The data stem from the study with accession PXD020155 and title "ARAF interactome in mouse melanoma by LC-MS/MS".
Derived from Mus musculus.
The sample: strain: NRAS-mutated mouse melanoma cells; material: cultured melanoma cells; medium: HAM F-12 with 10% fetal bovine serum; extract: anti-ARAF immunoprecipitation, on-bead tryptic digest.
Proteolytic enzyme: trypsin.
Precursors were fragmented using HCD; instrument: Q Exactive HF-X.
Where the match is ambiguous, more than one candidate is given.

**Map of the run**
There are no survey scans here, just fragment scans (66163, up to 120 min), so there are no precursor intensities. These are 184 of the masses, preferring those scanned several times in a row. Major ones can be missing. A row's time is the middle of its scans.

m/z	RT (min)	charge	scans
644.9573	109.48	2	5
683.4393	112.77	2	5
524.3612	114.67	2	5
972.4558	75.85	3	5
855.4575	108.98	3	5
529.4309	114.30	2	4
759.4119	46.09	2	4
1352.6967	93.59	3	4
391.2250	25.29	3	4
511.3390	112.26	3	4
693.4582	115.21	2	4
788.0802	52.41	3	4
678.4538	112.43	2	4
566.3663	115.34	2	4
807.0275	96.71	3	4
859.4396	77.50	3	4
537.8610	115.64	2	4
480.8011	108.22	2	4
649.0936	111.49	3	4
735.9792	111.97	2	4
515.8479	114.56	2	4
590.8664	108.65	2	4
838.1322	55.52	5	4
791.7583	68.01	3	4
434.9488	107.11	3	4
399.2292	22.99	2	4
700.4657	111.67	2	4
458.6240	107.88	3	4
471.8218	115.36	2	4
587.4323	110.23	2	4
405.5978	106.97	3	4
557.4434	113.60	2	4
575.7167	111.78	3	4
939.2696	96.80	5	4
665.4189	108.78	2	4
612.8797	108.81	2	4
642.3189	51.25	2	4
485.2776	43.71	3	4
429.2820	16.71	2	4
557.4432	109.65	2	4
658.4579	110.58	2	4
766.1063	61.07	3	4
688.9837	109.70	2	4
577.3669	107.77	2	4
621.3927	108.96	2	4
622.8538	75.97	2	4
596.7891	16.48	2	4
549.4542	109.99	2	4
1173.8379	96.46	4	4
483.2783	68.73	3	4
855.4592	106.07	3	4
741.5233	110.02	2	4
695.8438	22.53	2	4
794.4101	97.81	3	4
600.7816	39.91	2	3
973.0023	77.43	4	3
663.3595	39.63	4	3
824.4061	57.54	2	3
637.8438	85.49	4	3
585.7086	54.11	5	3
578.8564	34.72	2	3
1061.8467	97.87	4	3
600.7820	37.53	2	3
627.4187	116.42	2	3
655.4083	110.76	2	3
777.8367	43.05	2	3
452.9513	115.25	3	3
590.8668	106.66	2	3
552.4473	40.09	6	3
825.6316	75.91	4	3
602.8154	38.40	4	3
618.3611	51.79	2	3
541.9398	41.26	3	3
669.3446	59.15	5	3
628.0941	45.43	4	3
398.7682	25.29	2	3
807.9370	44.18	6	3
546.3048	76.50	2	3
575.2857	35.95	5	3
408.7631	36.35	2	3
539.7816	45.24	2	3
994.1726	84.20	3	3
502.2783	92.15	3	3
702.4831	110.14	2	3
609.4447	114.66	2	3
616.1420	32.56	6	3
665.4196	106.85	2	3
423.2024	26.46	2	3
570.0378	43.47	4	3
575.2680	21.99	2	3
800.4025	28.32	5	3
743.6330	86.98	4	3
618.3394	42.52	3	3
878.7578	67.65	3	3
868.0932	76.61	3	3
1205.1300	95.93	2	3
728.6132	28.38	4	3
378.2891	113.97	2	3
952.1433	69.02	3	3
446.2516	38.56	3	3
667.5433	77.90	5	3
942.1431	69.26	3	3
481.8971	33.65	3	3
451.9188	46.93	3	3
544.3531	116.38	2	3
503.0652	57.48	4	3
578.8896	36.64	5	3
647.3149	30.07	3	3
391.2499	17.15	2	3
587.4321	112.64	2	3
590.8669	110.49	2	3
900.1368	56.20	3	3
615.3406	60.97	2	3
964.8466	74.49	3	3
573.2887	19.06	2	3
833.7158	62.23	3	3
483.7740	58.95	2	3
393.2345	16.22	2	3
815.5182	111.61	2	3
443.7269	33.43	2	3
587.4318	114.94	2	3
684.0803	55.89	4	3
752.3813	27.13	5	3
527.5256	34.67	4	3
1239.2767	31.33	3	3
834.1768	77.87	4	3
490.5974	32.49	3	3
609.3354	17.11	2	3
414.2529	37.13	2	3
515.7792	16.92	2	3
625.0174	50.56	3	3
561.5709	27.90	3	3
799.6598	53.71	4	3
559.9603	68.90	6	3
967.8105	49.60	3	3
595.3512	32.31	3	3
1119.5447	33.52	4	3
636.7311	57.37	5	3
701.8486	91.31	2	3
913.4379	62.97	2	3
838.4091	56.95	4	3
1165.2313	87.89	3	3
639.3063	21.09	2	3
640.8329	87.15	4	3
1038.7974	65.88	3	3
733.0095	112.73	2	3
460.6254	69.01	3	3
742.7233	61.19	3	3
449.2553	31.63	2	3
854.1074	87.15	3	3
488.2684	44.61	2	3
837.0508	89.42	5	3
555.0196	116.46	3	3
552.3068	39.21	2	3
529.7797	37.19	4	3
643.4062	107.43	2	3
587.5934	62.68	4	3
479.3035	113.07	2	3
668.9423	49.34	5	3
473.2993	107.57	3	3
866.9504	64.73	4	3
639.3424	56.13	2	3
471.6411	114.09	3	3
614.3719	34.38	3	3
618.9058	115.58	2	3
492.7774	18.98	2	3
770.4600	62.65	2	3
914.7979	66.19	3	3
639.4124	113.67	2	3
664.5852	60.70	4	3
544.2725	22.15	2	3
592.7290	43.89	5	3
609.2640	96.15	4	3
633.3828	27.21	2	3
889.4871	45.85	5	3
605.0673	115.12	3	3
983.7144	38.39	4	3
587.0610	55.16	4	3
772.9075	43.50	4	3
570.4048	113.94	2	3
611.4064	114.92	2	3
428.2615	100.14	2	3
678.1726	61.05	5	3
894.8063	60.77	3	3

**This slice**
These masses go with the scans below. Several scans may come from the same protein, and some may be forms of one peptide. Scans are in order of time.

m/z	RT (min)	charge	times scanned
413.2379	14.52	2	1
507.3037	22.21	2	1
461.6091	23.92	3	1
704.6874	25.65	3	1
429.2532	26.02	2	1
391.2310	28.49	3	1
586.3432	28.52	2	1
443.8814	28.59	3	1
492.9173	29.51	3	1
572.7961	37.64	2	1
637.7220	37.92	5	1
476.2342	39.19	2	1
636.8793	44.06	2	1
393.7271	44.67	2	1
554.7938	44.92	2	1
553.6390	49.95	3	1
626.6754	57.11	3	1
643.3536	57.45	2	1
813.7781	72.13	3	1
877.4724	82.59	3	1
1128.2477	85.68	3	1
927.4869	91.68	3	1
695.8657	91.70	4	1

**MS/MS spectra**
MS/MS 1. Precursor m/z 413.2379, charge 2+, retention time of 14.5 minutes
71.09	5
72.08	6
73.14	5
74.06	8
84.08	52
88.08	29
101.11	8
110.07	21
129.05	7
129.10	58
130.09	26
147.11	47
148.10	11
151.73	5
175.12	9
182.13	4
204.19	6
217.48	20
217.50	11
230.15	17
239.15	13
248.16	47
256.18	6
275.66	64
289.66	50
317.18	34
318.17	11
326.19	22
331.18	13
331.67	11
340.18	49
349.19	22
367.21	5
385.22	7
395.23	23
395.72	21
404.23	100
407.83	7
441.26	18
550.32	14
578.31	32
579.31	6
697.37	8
Peak identities: y1 +K = 147.11, y2 +T = 248.16, y3 +H = 385.22, b2 +VR = 256.18, b4 +GQ = 441.26, b5 +H = 578.31, b5^2 = 289.66, b6^2 +T = 340.18, y1-H2O = 129.10, y1-NH3 = 130.09, y2-H2O = 230.15, y3-H2O = 367.21, b2-NH3 = 239.15, b6-H2O^2 = 331.18, b6-NH3^2 = 331.67, a5 = 550.32, precursor-H2O^2 = 404.23, imm. V = 72.08, imm. T = 74.06, imm. K-NH3 = 84.08, imm. K = 101.11, imm. H = 110.07
Proposed sequence: VRGQHTK
Est. probability: 60%

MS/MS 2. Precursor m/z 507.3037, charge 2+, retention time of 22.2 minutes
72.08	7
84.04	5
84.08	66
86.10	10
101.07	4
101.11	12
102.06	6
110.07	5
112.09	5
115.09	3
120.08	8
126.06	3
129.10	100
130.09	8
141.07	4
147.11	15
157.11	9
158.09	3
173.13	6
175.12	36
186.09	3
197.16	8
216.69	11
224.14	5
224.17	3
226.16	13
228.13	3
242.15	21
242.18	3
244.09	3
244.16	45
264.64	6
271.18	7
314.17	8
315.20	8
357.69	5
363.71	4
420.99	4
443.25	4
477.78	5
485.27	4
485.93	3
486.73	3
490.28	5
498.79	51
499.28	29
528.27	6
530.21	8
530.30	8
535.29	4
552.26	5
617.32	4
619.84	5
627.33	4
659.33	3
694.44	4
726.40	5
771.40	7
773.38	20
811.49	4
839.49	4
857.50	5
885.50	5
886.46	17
Peak identities: y1 +R = 175.12, y6 = 694.44, y7 +Y = 857.50, b4 = 528.27, b4^2 = 264.64, b5^2 +V = 314.17, b6 +V = 726.40, b6^2 = 363.71, b7 +L = 839.49, y1-H2O = 157.11, y1-NH3 = 158.09, y2-NH3 = 271.18, a7 = 811.49, precursor-NH3^2 = 498.79, imm. V = 72.08, imm. L/I = 86.10, imm. H = 110.07, imm. R-NH3 = 112.09
Proposed sequence: RYAHVVLR
Est. probability: 99%
Probable second peptide in the scan: KLNESQAPK [z=2] - y1 = 147.11, y2 = 244.16, y3 = 315.20, b4 = 485.27, y6 = 659.33, b7 = 771.40, y7 = 773.38, y8 = 886.46

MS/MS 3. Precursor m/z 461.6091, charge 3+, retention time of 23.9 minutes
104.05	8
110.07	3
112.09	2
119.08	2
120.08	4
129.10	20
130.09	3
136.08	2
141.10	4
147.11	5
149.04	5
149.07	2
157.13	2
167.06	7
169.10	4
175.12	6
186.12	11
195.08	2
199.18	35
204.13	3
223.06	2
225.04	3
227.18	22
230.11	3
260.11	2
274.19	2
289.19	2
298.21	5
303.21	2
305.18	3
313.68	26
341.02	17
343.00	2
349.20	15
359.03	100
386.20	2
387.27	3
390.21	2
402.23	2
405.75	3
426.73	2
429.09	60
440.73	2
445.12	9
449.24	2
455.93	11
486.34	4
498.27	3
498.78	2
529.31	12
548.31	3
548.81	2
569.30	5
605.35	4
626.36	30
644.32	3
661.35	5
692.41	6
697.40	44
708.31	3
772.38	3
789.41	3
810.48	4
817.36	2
Peak identities: y1 +R = 175.12, y3 +VL = 387.27, y4 +V = 486.34, b8^2 = 449.24, b9^2 +V = 498.78, b10^2 +V = 548.31, y10-NH3^2 = 605.35, b8-NH3^2 = 440.73, a2 = 129.10, a3 = 186.12, precursor-NH3^3 = 455.93, imm. H = 110.07, imm. R-NH3 = 112.09, imm. Y = 136.08
Proposed sequence: GVGRRYAHVVLR
Est. probability: 40%

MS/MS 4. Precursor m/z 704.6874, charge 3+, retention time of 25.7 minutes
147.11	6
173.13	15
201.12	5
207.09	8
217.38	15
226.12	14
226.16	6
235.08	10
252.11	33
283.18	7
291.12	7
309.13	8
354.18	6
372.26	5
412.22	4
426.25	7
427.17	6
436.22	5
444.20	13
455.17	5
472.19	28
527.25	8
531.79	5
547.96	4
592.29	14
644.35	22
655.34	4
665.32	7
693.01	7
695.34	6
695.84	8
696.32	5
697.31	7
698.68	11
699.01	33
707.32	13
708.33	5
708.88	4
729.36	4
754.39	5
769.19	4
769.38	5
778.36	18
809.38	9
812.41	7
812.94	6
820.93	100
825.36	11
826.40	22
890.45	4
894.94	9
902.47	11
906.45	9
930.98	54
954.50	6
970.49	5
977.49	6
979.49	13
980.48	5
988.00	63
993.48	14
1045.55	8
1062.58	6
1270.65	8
Peak identities: y4 = 426.25, y10 = 1062.58, y10^2 = 531.79, y12^2 +PQ = 644.35, y15^2 +PQQ = 820.93, y16^2 +Y = 902.47, y17^2 +G = 930.98, y18^2 +N = 988.00, b2 +HN = 252.11, b3 +G = 309.13, b4 +Y = 472.19, b7 +PQQ = 825.36, y10-NH3 = 1045.55, y18-NH3^2 = 979.49, b2-NH3 = 235.08, b3-H2O = 291.12, b4-NH3 = 455.17, a4 = 444.20, precursor-H2O^3 = 698.68, precursor-NH3^3 = 699.01, internal PQ = 226.12, internal PQQ = 354.18
Proposed sequence: HNGYPQQPQPSPAQRPGPR
Est. probability: 90%

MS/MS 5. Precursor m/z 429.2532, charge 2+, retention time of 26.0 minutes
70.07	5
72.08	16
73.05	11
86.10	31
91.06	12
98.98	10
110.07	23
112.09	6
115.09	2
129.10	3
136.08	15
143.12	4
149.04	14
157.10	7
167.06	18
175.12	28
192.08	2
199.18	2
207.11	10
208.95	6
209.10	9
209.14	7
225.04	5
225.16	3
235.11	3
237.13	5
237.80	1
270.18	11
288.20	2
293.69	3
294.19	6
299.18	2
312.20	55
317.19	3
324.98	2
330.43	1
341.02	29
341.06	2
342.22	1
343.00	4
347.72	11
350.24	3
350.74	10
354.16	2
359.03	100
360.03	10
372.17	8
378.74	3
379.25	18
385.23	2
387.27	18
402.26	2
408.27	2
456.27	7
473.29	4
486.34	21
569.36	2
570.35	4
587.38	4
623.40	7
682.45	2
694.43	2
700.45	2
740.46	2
Relative to scan 2, this peptide measures about 156.10 Da lighter. Shared peaks include scan 2's y1 and y6. Moved by the same mass: scan 2's b4 to 372.17 (b3 here).
Peak identities: y1 +R = 175.12, y2 +L = 288.20, y3 +V = 387.27, y4 +V = 486.34, y5 +H = 623.40, y5^2 = 312.20, y6 +A = 694.43, y6^2 = 347.72, b2 +YA = 235.11, b3 +H = 372.17, b3-H2O = 354.16, a2 = 207.11, internal AH = 209.10, internal HV-CO = 209.14, internal HV = 237.13, imm. V = 72.08, imm. L/I = 86.10, imm. H = 110.07, imm. R-NH3 = 112.09, imm. Y = 136.08
Proposed sequence: YAHVVLR
Est. probability: 99%

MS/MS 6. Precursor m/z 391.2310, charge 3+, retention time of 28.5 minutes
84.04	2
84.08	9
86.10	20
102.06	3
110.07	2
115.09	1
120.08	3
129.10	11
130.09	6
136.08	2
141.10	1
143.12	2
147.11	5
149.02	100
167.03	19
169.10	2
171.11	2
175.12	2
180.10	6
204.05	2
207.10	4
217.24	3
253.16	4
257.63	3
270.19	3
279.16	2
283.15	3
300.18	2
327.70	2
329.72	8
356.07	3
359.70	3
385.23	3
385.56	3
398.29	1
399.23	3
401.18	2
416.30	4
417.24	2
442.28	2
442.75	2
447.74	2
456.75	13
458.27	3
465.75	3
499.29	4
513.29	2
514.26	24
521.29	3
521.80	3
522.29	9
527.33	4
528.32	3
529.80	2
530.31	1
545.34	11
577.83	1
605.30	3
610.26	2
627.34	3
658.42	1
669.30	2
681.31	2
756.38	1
Peak identities: y1 +K = 147.11, y3 +RL = 416.30, y4 +E = 545.34, y5 +L = 658.42, y5^2 = 329.72, y8^2 +RED = 529.80, b2 +LR = 270.19, b4 +ED = 514.26, b4^2 = 257.63, b5 +L = 627.34, b6 +E = 756.38, b7^2 +R = 456.75, b8^2 +L = 513.29, y1-H2O = 129.10, y1-NH3 = 130.09, y3-H2O = 398.29, y4-H2O = 527.33, y4-NH3 = 528.32, y7-H2O^2 = 442.75, y8-NH3^2 = 521.29, b2-NH3 = 253.16, b7-H2O^2 = 447.74, precursor-H2O^3 = 385.23, precursor-NH3^3 = 385.56, internal RED = 401.18, imm. E-H2O = 84.04, imm. K-NH3 = 84.08, imm. L/I = 86.10, imm. E = 102.06
Proposed sequence: LREDLERLK
Est. probability: 99%

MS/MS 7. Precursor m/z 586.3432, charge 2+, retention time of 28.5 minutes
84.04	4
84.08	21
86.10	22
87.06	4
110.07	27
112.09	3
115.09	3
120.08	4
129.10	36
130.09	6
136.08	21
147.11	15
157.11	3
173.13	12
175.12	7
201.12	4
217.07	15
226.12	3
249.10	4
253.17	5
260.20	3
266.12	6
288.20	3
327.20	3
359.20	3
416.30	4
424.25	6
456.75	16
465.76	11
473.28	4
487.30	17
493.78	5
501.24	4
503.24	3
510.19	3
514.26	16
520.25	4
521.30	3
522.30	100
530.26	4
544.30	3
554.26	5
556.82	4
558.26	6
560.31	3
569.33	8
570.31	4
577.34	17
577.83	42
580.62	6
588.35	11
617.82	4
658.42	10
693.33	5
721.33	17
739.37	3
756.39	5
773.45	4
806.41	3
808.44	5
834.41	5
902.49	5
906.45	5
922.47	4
The same neutral mass as scan 6, in a different charge state and at about the same time. Recurring here: that scan's b4, b6, b7^2, y1, y3 and y5.
Peak identities: y1 +K = 147.11, y2 +L = 260.20, y3 +R = 416.30, y5 +LE = 658.42, y6 +D = 773.45, y7 +E = 902.49, b4 = 514.26, b6 +LE = 756.39, b7^2 +R = 456.75, y1-H2O = 129.10, y1-NH3 = 130.09, b2-NH3 = 253.17, b6-NH3 = 739.37, precursor-H2O^2 = 577.34, precursor-NH3^2 = 577.83, imm. E-H2O = 84.04, imm. K-NH3 = 84.08, imm. L/I = 86.10, imm. R-NH3 = 112.09
Proposed sequence: LREDLERLK
Est. probability: 99%

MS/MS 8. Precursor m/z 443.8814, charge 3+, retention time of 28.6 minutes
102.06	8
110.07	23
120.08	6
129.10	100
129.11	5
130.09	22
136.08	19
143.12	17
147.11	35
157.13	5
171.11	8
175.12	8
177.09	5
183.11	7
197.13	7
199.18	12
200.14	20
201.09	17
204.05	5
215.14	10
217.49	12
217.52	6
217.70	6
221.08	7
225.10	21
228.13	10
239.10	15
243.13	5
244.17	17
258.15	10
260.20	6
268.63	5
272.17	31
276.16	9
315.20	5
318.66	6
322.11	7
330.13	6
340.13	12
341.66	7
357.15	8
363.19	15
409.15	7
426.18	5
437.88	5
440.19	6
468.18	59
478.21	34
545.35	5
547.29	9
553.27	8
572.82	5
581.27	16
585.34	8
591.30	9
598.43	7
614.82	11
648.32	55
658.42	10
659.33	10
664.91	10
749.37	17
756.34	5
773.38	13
Peak identities: y1 +K = 147.11, y2 +E = 276.16, y3 +S = 363.19, y4 +D = 478.21, y5 +L = 591.30, y6 +G = 648.32, y7 +T = 749.37, y10^2 +DQL = 553.27, b2 +SH = 225.10, b3 +D = 340.13, b4 +Q = 468.18, b5 +L = 581.27, b6^2 +T = 341.66, y1-H2O = 129.10, y1-NH3 = 130.09, y2-H2O = 258.15, b3-H2O = 322.11, a4 = 440.19, precursor-H2O^3 = 437.88, internal GL-CO = 143.12, internal GL = 171.11, internal LT-H2O = 197.13, internal LT = 215.14, imm. E = 102.06, imm. H = 110.07
Proposed sequence: SHDQLTGLDSEK
Est. probability: 99%

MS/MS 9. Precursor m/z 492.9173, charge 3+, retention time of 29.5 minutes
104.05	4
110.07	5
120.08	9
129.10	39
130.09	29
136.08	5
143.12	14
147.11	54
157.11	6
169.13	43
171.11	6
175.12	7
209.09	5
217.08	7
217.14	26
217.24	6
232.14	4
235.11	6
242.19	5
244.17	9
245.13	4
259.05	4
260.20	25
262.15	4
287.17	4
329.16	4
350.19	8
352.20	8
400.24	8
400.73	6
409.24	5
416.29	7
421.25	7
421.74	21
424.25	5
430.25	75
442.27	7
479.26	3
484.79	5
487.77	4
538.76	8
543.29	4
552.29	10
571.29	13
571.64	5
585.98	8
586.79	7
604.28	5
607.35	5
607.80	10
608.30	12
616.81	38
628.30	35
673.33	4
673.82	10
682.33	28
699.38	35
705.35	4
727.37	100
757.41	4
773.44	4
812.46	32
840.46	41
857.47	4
Peak identities: y1 +R = 175.12, y2 +G = 232.14, y7^2 = 430.25, y8^2 +D = 487.77, y9^2 +E = 552.29, y10^2 +E = 616.81, y11^2 +M = 682.33, b2 +LM = 245.13, y1-H2O = 157.11, y7-NH3^2 = 421.74, y8-NH3^2 = 479.26, y10-H2O^2 = 607.80, y10-NH3^2 = 608.30, y11-H2O^2 = 673.33, y11-NH3^2 = 673.82, a2 = 217.14, imm. M = 104.05, imm. F = 120.08
Proposed sequence: LMEEDPAFRRGR
Est. probability: 99%

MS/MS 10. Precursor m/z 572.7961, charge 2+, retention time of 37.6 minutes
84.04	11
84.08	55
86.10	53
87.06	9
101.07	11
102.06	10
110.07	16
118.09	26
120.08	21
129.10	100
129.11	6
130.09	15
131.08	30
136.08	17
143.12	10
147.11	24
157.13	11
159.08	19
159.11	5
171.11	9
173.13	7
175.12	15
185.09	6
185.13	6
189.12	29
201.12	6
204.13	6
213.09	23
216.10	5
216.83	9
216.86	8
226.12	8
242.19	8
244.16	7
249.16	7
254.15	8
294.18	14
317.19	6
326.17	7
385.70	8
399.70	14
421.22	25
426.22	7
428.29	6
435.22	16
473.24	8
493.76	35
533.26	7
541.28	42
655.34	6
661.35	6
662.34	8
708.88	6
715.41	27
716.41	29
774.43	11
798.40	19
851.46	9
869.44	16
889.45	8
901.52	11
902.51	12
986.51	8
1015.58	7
Peak identities: y1 +V = 118.09, y2 +A = 189.12, y6 = 533.26, y7 +K = 661.35, y8 +L = 774.43, y10 +PD = 986.51, y10^2 = 493.76, b2 +SA = 159.08, y2-H2O = 171.11, a2 = 131.08, internal SGA = 216.10, internal PDL = 326.17, imm. E-H2O = 84.04, imm. K-NH3 = 84.08, imm. L/I = 86.10, imm. E = 102.06
Proposed sequence: SAPDLKESGAAV
Est. probability: 98%

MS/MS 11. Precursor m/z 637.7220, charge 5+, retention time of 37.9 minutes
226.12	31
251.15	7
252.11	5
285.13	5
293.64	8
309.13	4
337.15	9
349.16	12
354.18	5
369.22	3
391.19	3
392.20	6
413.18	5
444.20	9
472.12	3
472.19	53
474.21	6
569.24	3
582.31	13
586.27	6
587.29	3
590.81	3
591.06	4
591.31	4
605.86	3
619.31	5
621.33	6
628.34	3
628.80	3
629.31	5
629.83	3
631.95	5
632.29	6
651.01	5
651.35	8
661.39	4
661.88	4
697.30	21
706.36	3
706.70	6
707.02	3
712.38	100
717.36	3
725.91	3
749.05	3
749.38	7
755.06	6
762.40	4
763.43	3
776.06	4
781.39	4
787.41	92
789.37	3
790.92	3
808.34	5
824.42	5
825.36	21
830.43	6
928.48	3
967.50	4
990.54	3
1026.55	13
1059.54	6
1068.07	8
Compared with scan 4, this peptide measures about 1072.53 Da heavier. Recurring here: scan 4's b2, b3, b4 and b7. Shifted by that mass, divided by the ion's charge: scan 4's y10^2 to 1068.07 (y19^2 here).
Peak identities: y3 +PPR = 369.22, y8 = 928.48, y17^3 = 651.01, y19^2 +PS = 1068.07, y19^3 = 712.38, y20^3 +Q = 755.06, y21^3 +P = 787.41, b2 +HN = 252.11, b3 +G = 309.13, b4 +Y = 472.19, b5 +P = 569.24, b5^2 = 285.13, b6 +Q = 697.30, b6^2 = 349.16, b7 +Q = 825.36, b7^2 = 413.18, y6-NH3 = 717.36, y17-NH3^2 = 967.50, y19-NH3^2 = 1059.54, b7-NH3 = 808.34, a4 = 444.20, internal PQ = 226.12, internal PQQ = 354.18, y17^3 13C = 651.35
Proposed sequence: HNGYPQQPQPSPAQRPGPRYPPYTTPPR
Est. probability: 90%

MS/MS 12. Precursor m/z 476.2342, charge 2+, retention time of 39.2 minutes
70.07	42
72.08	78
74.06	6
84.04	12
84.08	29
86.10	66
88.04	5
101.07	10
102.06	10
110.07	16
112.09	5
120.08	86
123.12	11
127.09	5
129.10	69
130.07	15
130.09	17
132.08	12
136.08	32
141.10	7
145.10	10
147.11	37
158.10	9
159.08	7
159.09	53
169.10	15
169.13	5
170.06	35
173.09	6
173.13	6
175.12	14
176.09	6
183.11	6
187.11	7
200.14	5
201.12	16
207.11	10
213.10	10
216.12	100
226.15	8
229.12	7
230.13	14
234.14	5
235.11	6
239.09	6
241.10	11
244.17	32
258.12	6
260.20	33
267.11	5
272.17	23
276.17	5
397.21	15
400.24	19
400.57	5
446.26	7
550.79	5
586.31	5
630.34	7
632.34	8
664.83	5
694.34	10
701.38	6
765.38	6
Peak identities: y1 +K = 147.11, y2 +L = 260.20, y4 +AD = 446.26, y6 +TM[Oxidation] = 694.34, y7 +A = 765.38, b2 +WA = 258.12, y1-H2O = 129.10, y1-NH3 = 130.09, y6-CH4SO = 630.34, y7-CH4SO = 701.38, a2 = 230.13, imm. T = 74.06, imm. K-NH3 = 84.08, imm. L/I = 86.10, imm. D = 88.04, imm. W = 159.09
Proposed sequence: WATM[Oxidation]ADLK
Est. probability: 99%

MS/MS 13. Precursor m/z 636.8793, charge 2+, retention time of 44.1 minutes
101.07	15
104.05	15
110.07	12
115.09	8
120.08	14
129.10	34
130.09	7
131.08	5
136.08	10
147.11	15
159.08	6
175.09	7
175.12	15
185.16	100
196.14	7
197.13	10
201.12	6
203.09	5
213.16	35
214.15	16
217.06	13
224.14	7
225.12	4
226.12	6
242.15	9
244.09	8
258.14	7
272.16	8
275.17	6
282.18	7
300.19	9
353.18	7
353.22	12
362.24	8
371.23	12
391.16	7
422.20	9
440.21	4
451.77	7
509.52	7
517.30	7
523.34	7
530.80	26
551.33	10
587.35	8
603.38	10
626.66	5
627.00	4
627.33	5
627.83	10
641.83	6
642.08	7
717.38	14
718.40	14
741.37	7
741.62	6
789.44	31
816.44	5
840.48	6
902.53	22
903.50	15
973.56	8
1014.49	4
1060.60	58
Peak identities: y1 +K = 147.11, y3 +SK = 362.24, y5 +LQ = 603.38, y6 +D = 718.40, y7 +A = 789.44, y8 +L = 902.53, y8^2 = 451.77, y9 +A = 973.56, y10 +S = 1060.60, y10^2 = 530.80, y11^2 +I = 587.35, b2 +VI = 213.16, b3 +S = 300.19, b4 +A = 371.23, y1-H2O = 129.10, y1-NH3 = 130.09, b3-H2O = 282.18, b4-H2O = 353.22, a2 = 185.16, internal SA-CO = 131.08, internal SA = 159.08, internal IS = 201.12, internal LQ-CO = 214.15, internal LQ = 242.15, internal ISA = 272.16, imm. Q = 101.07
Proposed sequence: VISALADLQSKK
Est. probability: 99%

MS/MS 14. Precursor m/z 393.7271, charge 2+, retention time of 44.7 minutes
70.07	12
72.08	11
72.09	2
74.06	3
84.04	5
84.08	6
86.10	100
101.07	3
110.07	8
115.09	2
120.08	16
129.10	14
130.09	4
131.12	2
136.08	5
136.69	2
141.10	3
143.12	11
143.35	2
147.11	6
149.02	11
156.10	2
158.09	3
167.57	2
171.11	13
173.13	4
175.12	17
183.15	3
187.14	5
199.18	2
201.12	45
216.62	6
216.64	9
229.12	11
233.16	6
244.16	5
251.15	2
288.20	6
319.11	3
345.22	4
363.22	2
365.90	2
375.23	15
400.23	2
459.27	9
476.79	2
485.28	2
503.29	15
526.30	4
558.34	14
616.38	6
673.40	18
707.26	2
Peak identities: y1 +R = 175.12, y2 +L = 288.20, y3 +G = 345.22, y4 +N = 459.27, y5 +V = 558.34, b2 +DI = 229.12, y1-NH3 = 158.09, a2 = 201.12, internal GL-CO = 143.12, internal GL = 171.11, imm. V = 72.08, imm. L/I = 86.10
Proposed sequence: DIVNGLR
Est. probability: 95%

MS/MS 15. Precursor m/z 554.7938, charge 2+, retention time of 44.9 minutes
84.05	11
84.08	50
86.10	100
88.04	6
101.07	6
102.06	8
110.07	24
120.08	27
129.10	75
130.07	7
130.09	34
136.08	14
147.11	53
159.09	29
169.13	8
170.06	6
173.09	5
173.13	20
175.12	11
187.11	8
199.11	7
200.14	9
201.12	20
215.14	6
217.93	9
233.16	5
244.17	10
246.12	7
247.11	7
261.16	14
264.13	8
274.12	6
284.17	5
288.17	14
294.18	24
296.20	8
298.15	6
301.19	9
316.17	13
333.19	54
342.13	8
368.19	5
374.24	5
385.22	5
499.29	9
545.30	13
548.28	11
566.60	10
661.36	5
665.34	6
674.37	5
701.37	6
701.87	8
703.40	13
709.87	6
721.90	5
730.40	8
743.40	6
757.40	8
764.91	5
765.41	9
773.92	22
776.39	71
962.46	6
Peak identities: y1 +K = 147.11, y2 +W = 333.19, b3 +IDR = 385.22, b5 +LY = 661.36, b6 +D = 776.39, b7 +W = 962.46, y1-H2O = 129.10, y1-NH3 = 130.09, y2-NH3 = 316.17, b3-NH3 = 368.19, a2 = 201.12, internal DRLY = 548.28, imm. K-NH3 = 84.08, imm. L/I = 86.10, imm. D = 88.04, imm. Y = 136.08, imm. W = 159.09
Proposed sequence: IDRLYDWK
Est. probability: 98%

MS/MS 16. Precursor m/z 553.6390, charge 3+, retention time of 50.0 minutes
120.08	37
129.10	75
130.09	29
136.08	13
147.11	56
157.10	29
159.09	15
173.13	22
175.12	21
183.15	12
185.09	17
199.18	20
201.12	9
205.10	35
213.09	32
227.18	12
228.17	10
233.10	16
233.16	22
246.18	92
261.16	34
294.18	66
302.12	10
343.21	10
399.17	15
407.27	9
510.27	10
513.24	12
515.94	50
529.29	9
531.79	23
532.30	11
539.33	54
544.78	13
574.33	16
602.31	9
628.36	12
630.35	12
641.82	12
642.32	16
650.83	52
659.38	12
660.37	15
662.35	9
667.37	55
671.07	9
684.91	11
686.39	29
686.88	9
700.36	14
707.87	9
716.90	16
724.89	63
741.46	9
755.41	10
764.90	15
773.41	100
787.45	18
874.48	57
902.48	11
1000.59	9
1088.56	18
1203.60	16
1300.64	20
Peak identities: y1 +K = 147.11, y2 +V = 246.18, y8 = 1000.59, y9^2 +F = 574.33, y10^2 +W = 667.37, y11^2 +D = 724.89, y12^2 +P = 773.41, y12^3 = 515.94, y1-H2O = 129.10, y1-NH3 = 130.09, y2-H2O = 228.17, y12-NH3^2 = 764.90, a2 = 183.15, internal PDW = 399.17, imm. F = 120.08, imm. W = 159.09
Proposed sequence: IPDWFLNRQKDVK
Est. probability: 99%

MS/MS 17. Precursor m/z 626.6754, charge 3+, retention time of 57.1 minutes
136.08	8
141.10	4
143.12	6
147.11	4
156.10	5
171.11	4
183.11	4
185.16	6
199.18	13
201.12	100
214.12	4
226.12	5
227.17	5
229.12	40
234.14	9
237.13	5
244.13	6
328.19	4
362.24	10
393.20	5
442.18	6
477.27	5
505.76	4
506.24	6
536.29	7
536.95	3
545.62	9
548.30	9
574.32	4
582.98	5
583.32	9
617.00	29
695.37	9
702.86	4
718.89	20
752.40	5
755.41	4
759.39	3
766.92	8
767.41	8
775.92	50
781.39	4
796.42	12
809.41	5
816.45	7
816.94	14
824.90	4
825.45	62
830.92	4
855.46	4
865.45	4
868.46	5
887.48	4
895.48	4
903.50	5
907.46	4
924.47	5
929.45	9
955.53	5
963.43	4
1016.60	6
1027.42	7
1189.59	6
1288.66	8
Peak identities: y1 +K = 147.11, y2 +S = 234.14, y3 +K = 362.24, y4 +D = 477.27, y5 +A = 548.30, y6 +F = 695.37, y7 +T = 796.42, y8 +Q = 924.47, y13^2 = 718.89, y14^2 +N = 775.92, y15^2 +V = 825.45, b2 +DI = 229.12, b3 +V = 328.19, b8 = 855.46, y8-NH3 = 907.46, y14-H2O^2 = 766.92, y14-NH3^2 = 767.41, y15-H2O^2 = 816.45, y15-NH3^2 = 816.94, b11-H2O^2 = 583.32, a2 = 201.12, internal GL-CO = 143.12, internal GL = 171.11, internal VN = 214.12, internal DK = 244.13
Proposed sequence: DIVNGLRSVQTFADKSK
Est. probability: 99%

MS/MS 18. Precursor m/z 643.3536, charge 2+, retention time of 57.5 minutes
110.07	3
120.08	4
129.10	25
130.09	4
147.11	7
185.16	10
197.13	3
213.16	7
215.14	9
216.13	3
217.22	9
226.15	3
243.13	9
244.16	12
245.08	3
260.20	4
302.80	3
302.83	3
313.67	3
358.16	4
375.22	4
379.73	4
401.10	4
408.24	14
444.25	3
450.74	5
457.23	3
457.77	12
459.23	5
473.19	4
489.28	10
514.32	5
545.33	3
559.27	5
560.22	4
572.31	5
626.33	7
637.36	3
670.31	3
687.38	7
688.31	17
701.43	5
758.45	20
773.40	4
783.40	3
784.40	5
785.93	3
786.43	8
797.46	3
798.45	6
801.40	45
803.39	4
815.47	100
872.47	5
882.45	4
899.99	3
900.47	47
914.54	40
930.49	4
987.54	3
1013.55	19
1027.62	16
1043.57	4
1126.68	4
Peak identities: y1 +K = 147.11, y2 +I = 260.20, y3 +D = 375.22, y5 +GI = 545.33, y8 +EQQ = 930.49, y9 +L = 1043.57, b2 +EL = 243.13, y1-H2O = 129.10, y1-NH3 = 130.09, y8-NH3^2 = 457.23, a2 = 215.14
Proposed sequence: ELLEQQGIDIK
Est. probability: 90%
Probable second peptide in the scan: KSDIDEIVLVGGSTRIPK [z=3] - b2 = 216.13, y2 = 244.16, b4 = 444.25, b5 = 559.27, b6 = 688.31, y6 = 701.43, y7 = 758.45, b7 = 801.40, y8 = 815.47, b8 = 900.47, y9 = 914.54, b9 = 1013.55, y10 = 1027.62

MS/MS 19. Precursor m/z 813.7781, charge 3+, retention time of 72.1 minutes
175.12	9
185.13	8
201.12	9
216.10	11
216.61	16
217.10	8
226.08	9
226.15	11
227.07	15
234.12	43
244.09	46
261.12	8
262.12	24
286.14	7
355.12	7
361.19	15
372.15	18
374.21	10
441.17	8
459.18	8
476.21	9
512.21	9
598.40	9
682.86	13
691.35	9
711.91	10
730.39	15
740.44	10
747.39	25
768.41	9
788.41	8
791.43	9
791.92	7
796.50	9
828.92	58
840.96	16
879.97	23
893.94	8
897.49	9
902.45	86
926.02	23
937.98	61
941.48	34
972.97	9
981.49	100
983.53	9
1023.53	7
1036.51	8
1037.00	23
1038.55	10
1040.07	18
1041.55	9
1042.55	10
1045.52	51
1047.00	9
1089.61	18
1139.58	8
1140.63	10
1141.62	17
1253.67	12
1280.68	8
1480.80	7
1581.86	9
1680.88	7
Peak identities: y11 = 1280.68, y13 +SI = 1480.80, y14 +T = 1581.86, y14^2 = 791.43, y15^2 +V = 840.96, y16^2 +I = 897.49, y17^2 +G = 926.02, y19^2 +DI = 1040.07, y20^2 +V = 1089.61, b2 +NF = 262.12, b3 +V = 361.19, b4 +D = 476.21, y2-NH3 = 201.12, b4-NH3 = 459.18, b11-H2O = 1141.62, a2 = 234.12, internal DIG = 286.14
Proposed sequence: NFVDIGIVTSIEINHKQVDVAK
Est. probability: 90%

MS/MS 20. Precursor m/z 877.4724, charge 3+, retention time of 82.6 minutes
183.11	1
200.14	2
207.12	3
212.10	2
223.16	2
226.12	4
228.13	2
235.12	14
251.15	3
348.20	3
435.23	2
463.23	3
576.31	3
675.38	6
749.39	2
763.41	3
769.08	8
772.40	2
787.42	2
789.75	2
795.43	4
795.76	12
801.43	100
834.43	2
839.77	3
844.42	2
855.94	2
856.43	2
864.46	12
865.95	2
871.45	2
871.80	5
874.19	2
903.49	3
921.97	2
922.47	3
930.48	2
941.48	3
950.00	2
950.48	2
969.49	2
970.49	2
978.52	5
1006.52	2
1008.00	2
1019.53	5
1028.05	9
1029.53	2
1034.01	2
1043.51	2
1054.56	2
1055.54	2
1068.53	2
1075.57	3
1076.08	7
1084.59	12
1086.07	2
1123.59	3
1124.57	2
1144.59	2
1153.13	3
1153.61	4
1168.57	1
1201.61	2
Peak identities: no ion series assigned
Proposed sequence: unidentified

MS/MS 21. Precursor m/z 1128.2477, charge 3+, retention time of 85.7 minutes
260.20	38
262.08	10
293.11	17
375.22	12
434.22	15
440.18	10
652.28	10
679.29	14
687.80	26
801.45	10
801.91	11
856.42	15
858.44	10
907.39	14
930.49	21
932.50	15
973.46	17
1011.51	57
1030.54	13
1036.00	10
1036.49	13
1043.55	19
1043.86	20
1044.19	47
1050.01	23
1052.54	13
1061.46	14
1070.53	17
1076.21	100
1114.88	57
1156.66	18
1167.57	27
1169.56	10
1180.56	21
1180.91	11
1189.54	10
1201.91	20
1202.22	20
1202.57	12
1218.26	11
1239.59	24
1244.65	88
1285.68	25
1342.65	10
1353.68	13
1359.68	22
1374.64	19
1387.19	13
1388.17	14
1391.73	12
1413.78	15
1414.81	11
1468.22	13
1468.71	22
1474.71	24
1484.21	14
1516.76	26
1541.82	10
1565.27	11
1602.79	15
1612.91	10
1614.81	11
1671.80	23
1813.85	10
Relative to scan 18, this peptide measures about 2097.03 Da heavier. The peaks in common include scan 18's y2, y3 and y8.
Peak identities: y2 +IK = 260.20, y3 +D = 375.22, y7 = 801.45, y8 +E = 930.49, y10 +LL = 1156.66, y11 +E = 1285.68, y12 +K = 1413.78, y13 +Q = 1541.82, y14 +A = 1612.91, y17^2 +WNF = 1030.54, y26^2 = 1468.22, y27^2 +P = 1516.76, y28^2 +P = 1565.27, y28^3 = 1043.86, y29^3 +P = 1076.21, y28^3 13C = 1044.19
Proposed sequence: GVPPPPGPPSEPVDWNFAQKELLEQQGIDIK
Est. probability: 90%

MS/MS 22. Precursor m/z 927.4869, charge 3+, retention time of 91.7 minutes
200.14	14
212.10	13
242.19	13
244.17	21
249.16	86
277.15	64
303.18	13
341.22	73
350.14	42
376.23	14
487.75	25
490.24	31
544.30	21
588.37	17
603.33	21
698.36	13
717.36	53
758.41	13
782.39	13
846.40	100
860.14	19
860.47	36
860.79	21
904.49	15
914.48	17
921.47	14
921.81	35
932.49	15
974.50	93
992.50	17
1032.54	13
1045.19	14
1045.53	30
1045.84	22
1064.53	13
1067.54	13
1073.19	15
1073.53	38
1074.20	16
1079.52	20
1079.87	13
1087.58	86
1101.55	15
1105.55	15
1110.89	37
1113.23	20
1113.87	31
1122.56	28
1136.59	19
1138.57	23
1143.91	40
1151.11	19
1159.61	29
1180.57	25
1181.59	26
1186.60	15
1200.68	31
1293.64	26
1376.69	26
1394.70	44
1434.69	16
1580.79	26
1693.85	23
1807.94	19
Peak identities: y5 = 490.24, y6 +L = 603.33, y7 +N = 717.36, y8 +E = 846.40, y9 +K = 974.50, y9^2 = 487.75, y10 +L = 1087.58, y10^2 = 544.30, y11 +L = 1200.68, y20^2 = 1159.61, y22^3 +FI = 860.14, b3 +SDF = 350.14, b10 = 1180.57, b11 +L = 1293.64, b12 +T = 1394.70, b13 +W = 1580.79, b14 +L = 1693.85, b17^2 +LKE = 1032.54, y20-NH3^2 = 1151.11, b12-H2O = 1376.69, b13-NH3^2 = 782.39, precursor-H2O^3 = 921.47, precursor-NH3^3 = 921.81, internal LK = 242.19, y22^3 13C = 860.47
Proposed sequence: SDFIPYRDSVLTWLLKENLGGNSR
Est. probability: 99%

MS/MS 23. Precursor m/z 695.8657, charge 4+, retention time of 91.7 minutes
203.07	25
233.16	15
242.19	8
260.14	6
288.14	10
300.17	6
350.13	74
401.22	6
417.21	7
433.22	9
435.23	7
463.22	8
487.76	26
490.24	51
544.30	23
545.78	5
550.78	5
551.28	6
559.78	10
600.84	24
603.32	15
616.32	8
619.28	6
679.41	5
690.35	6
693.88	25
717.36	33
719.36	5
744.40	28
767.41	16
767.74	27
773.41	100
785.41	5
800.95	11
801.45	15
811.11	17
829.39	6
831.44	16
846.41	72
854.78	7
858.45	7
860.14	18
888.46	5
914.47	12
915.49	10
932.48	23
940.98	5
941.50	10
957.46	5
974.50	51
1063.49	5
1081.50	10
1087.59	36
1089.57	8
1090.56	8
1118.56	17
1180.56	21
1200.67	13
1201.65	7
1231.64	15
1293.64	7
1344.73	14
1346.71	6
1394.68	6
Same neutral mass as scan 22, at another charge and at about the same time. The peaks in common include that scan's y7, y8, y9, y9^2, y10, y10^2, y11 and y22^3.
Peak identities: y4 = 433.22, y5 +G = 490.24, y6 +L = 603.32, y7 +N = 717.36, y8 +E = 846.41, y9 +K = 974.50, y9^2 = 487.76, y10 +L = 1087.59, y10^2 = 544.30, y11 +L = 1200.67, y11^2 = 600.84, y12^2 +W = 693.88, y13^2 +T = 744.40, y14^2 +L = 800.95, y20^3 = 773.41, y21^3 +I = 811.11, y22^3 +F = 860.14, b2 +SD = 203.07, b3 +F = 350.13, b4 +I = 463.22, b9 = 1081.50, b10 +V = 1180.56, b11 +L = 1293.64, b18^2 = 1089.57, y8-NH3 = 829.39, b9-H2O = 1063.49, a4 = 435.23, internal LK = 242.19, internal TW-CO = 260.14, internal TW = 288.14, internal WL = 300.17, internal LTW = 401.22, internal PYRDS = 619.28, y14^2 13C = 801.45
Proposed sequence: SDFIPYRDSVLTWLLKENLGGNSR
Est. probability: 99%

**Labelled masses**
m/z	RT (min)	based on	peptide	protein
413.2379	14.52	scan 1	VRGQHTK (uncertain)	Rps18, if the peptide is right
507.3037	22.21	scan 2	RYAHVVLR	Rps18
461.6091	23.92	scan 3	GVGRRYAHVVLR (only a guess)	Rps18, if the peptide is right
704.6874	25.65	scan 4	HNGYPQQPQPSPAQRPGPR	Kif1c
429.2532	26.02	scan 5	YAHVVLR	Rps18
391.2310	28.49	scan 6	LREDLERLK	Rps18
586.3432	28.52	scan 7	LREDLERLK	Rps18
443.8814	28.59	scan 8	SHDQLTGLDSEK	Kif1c
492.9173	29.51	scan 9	LMEEDPAFRRGR	Kif1c
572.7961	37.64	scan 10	SAPDLKESGAAV	Kif1c
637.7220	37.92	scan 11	HNGYPQQPQPSPAQRPGPRYPPYTTPPR	Kif1c
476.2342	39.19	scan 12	WATM[Oxidation]ADLK	Kif1c
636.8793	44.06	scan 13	VISALADLQSKK	Kif1c
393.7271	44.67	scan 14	DIVNGLR	Capzb (or a close relative)
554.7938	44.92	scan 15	IDRLYDWK	Eif5b
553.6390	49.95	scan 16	IPDWFLNRQKDVK	Rps18
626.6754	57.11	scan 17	DIVNGLRSVQTFADKSK	Capzb (or a close relative)
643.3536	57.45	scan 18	ELLEQQGIDIK	Kif1c
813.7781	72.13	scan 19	NFVDIGIVTSIEINHKQVDVAK	Eif5b
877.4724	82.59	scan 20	unlabelled	-
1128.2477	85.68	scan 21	GVPPPPGPPSEPVDWNFAQKELLEQQGIDIK	Kif1c
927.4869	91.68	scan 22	SDFIPYRDSVLTWLLKENLGGNSR	Kif1c
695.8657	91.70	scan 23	SDFIPYRDSVLTWLLKENLGGNSR	Kif1c

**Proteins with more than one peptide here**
- Scans 2, 5, 6, 7 and 16: 4 peptides of Small ribosomal subunit protein uS13 (Rps18, P62270). These scans cover residues 39-46, 79-91 and 107-115 of its 152 residues. Scans 1 and 3 may belong here too.
- Scans 4, 8, 9, 10, 11, 12, 13, 18, 21, 22 and 23: 10 peptides of Kinesin-like protein KIF1C (Kif1c, O35071). These scans cover residues 229-240, 281-292, 295-318, 610-640, 741-748, 926-937, 1056-1083 and 1089-1100 of its 1100 residues.
- Scans 14 and 17: 2 peptides of Isoform 2 of F-actin-capping protein subunit beta (Capzb, P47757-2). These scans cover residues 238-254 of its 272 residues. Each could also come from a close relative.
- Scans 15 and 19: 2 peptides of Eukaryotic translation initiation factor 5B (Eif5b, Q05D44). These scans cover residues 754-761 and 1127-1148 of its 1216 residues.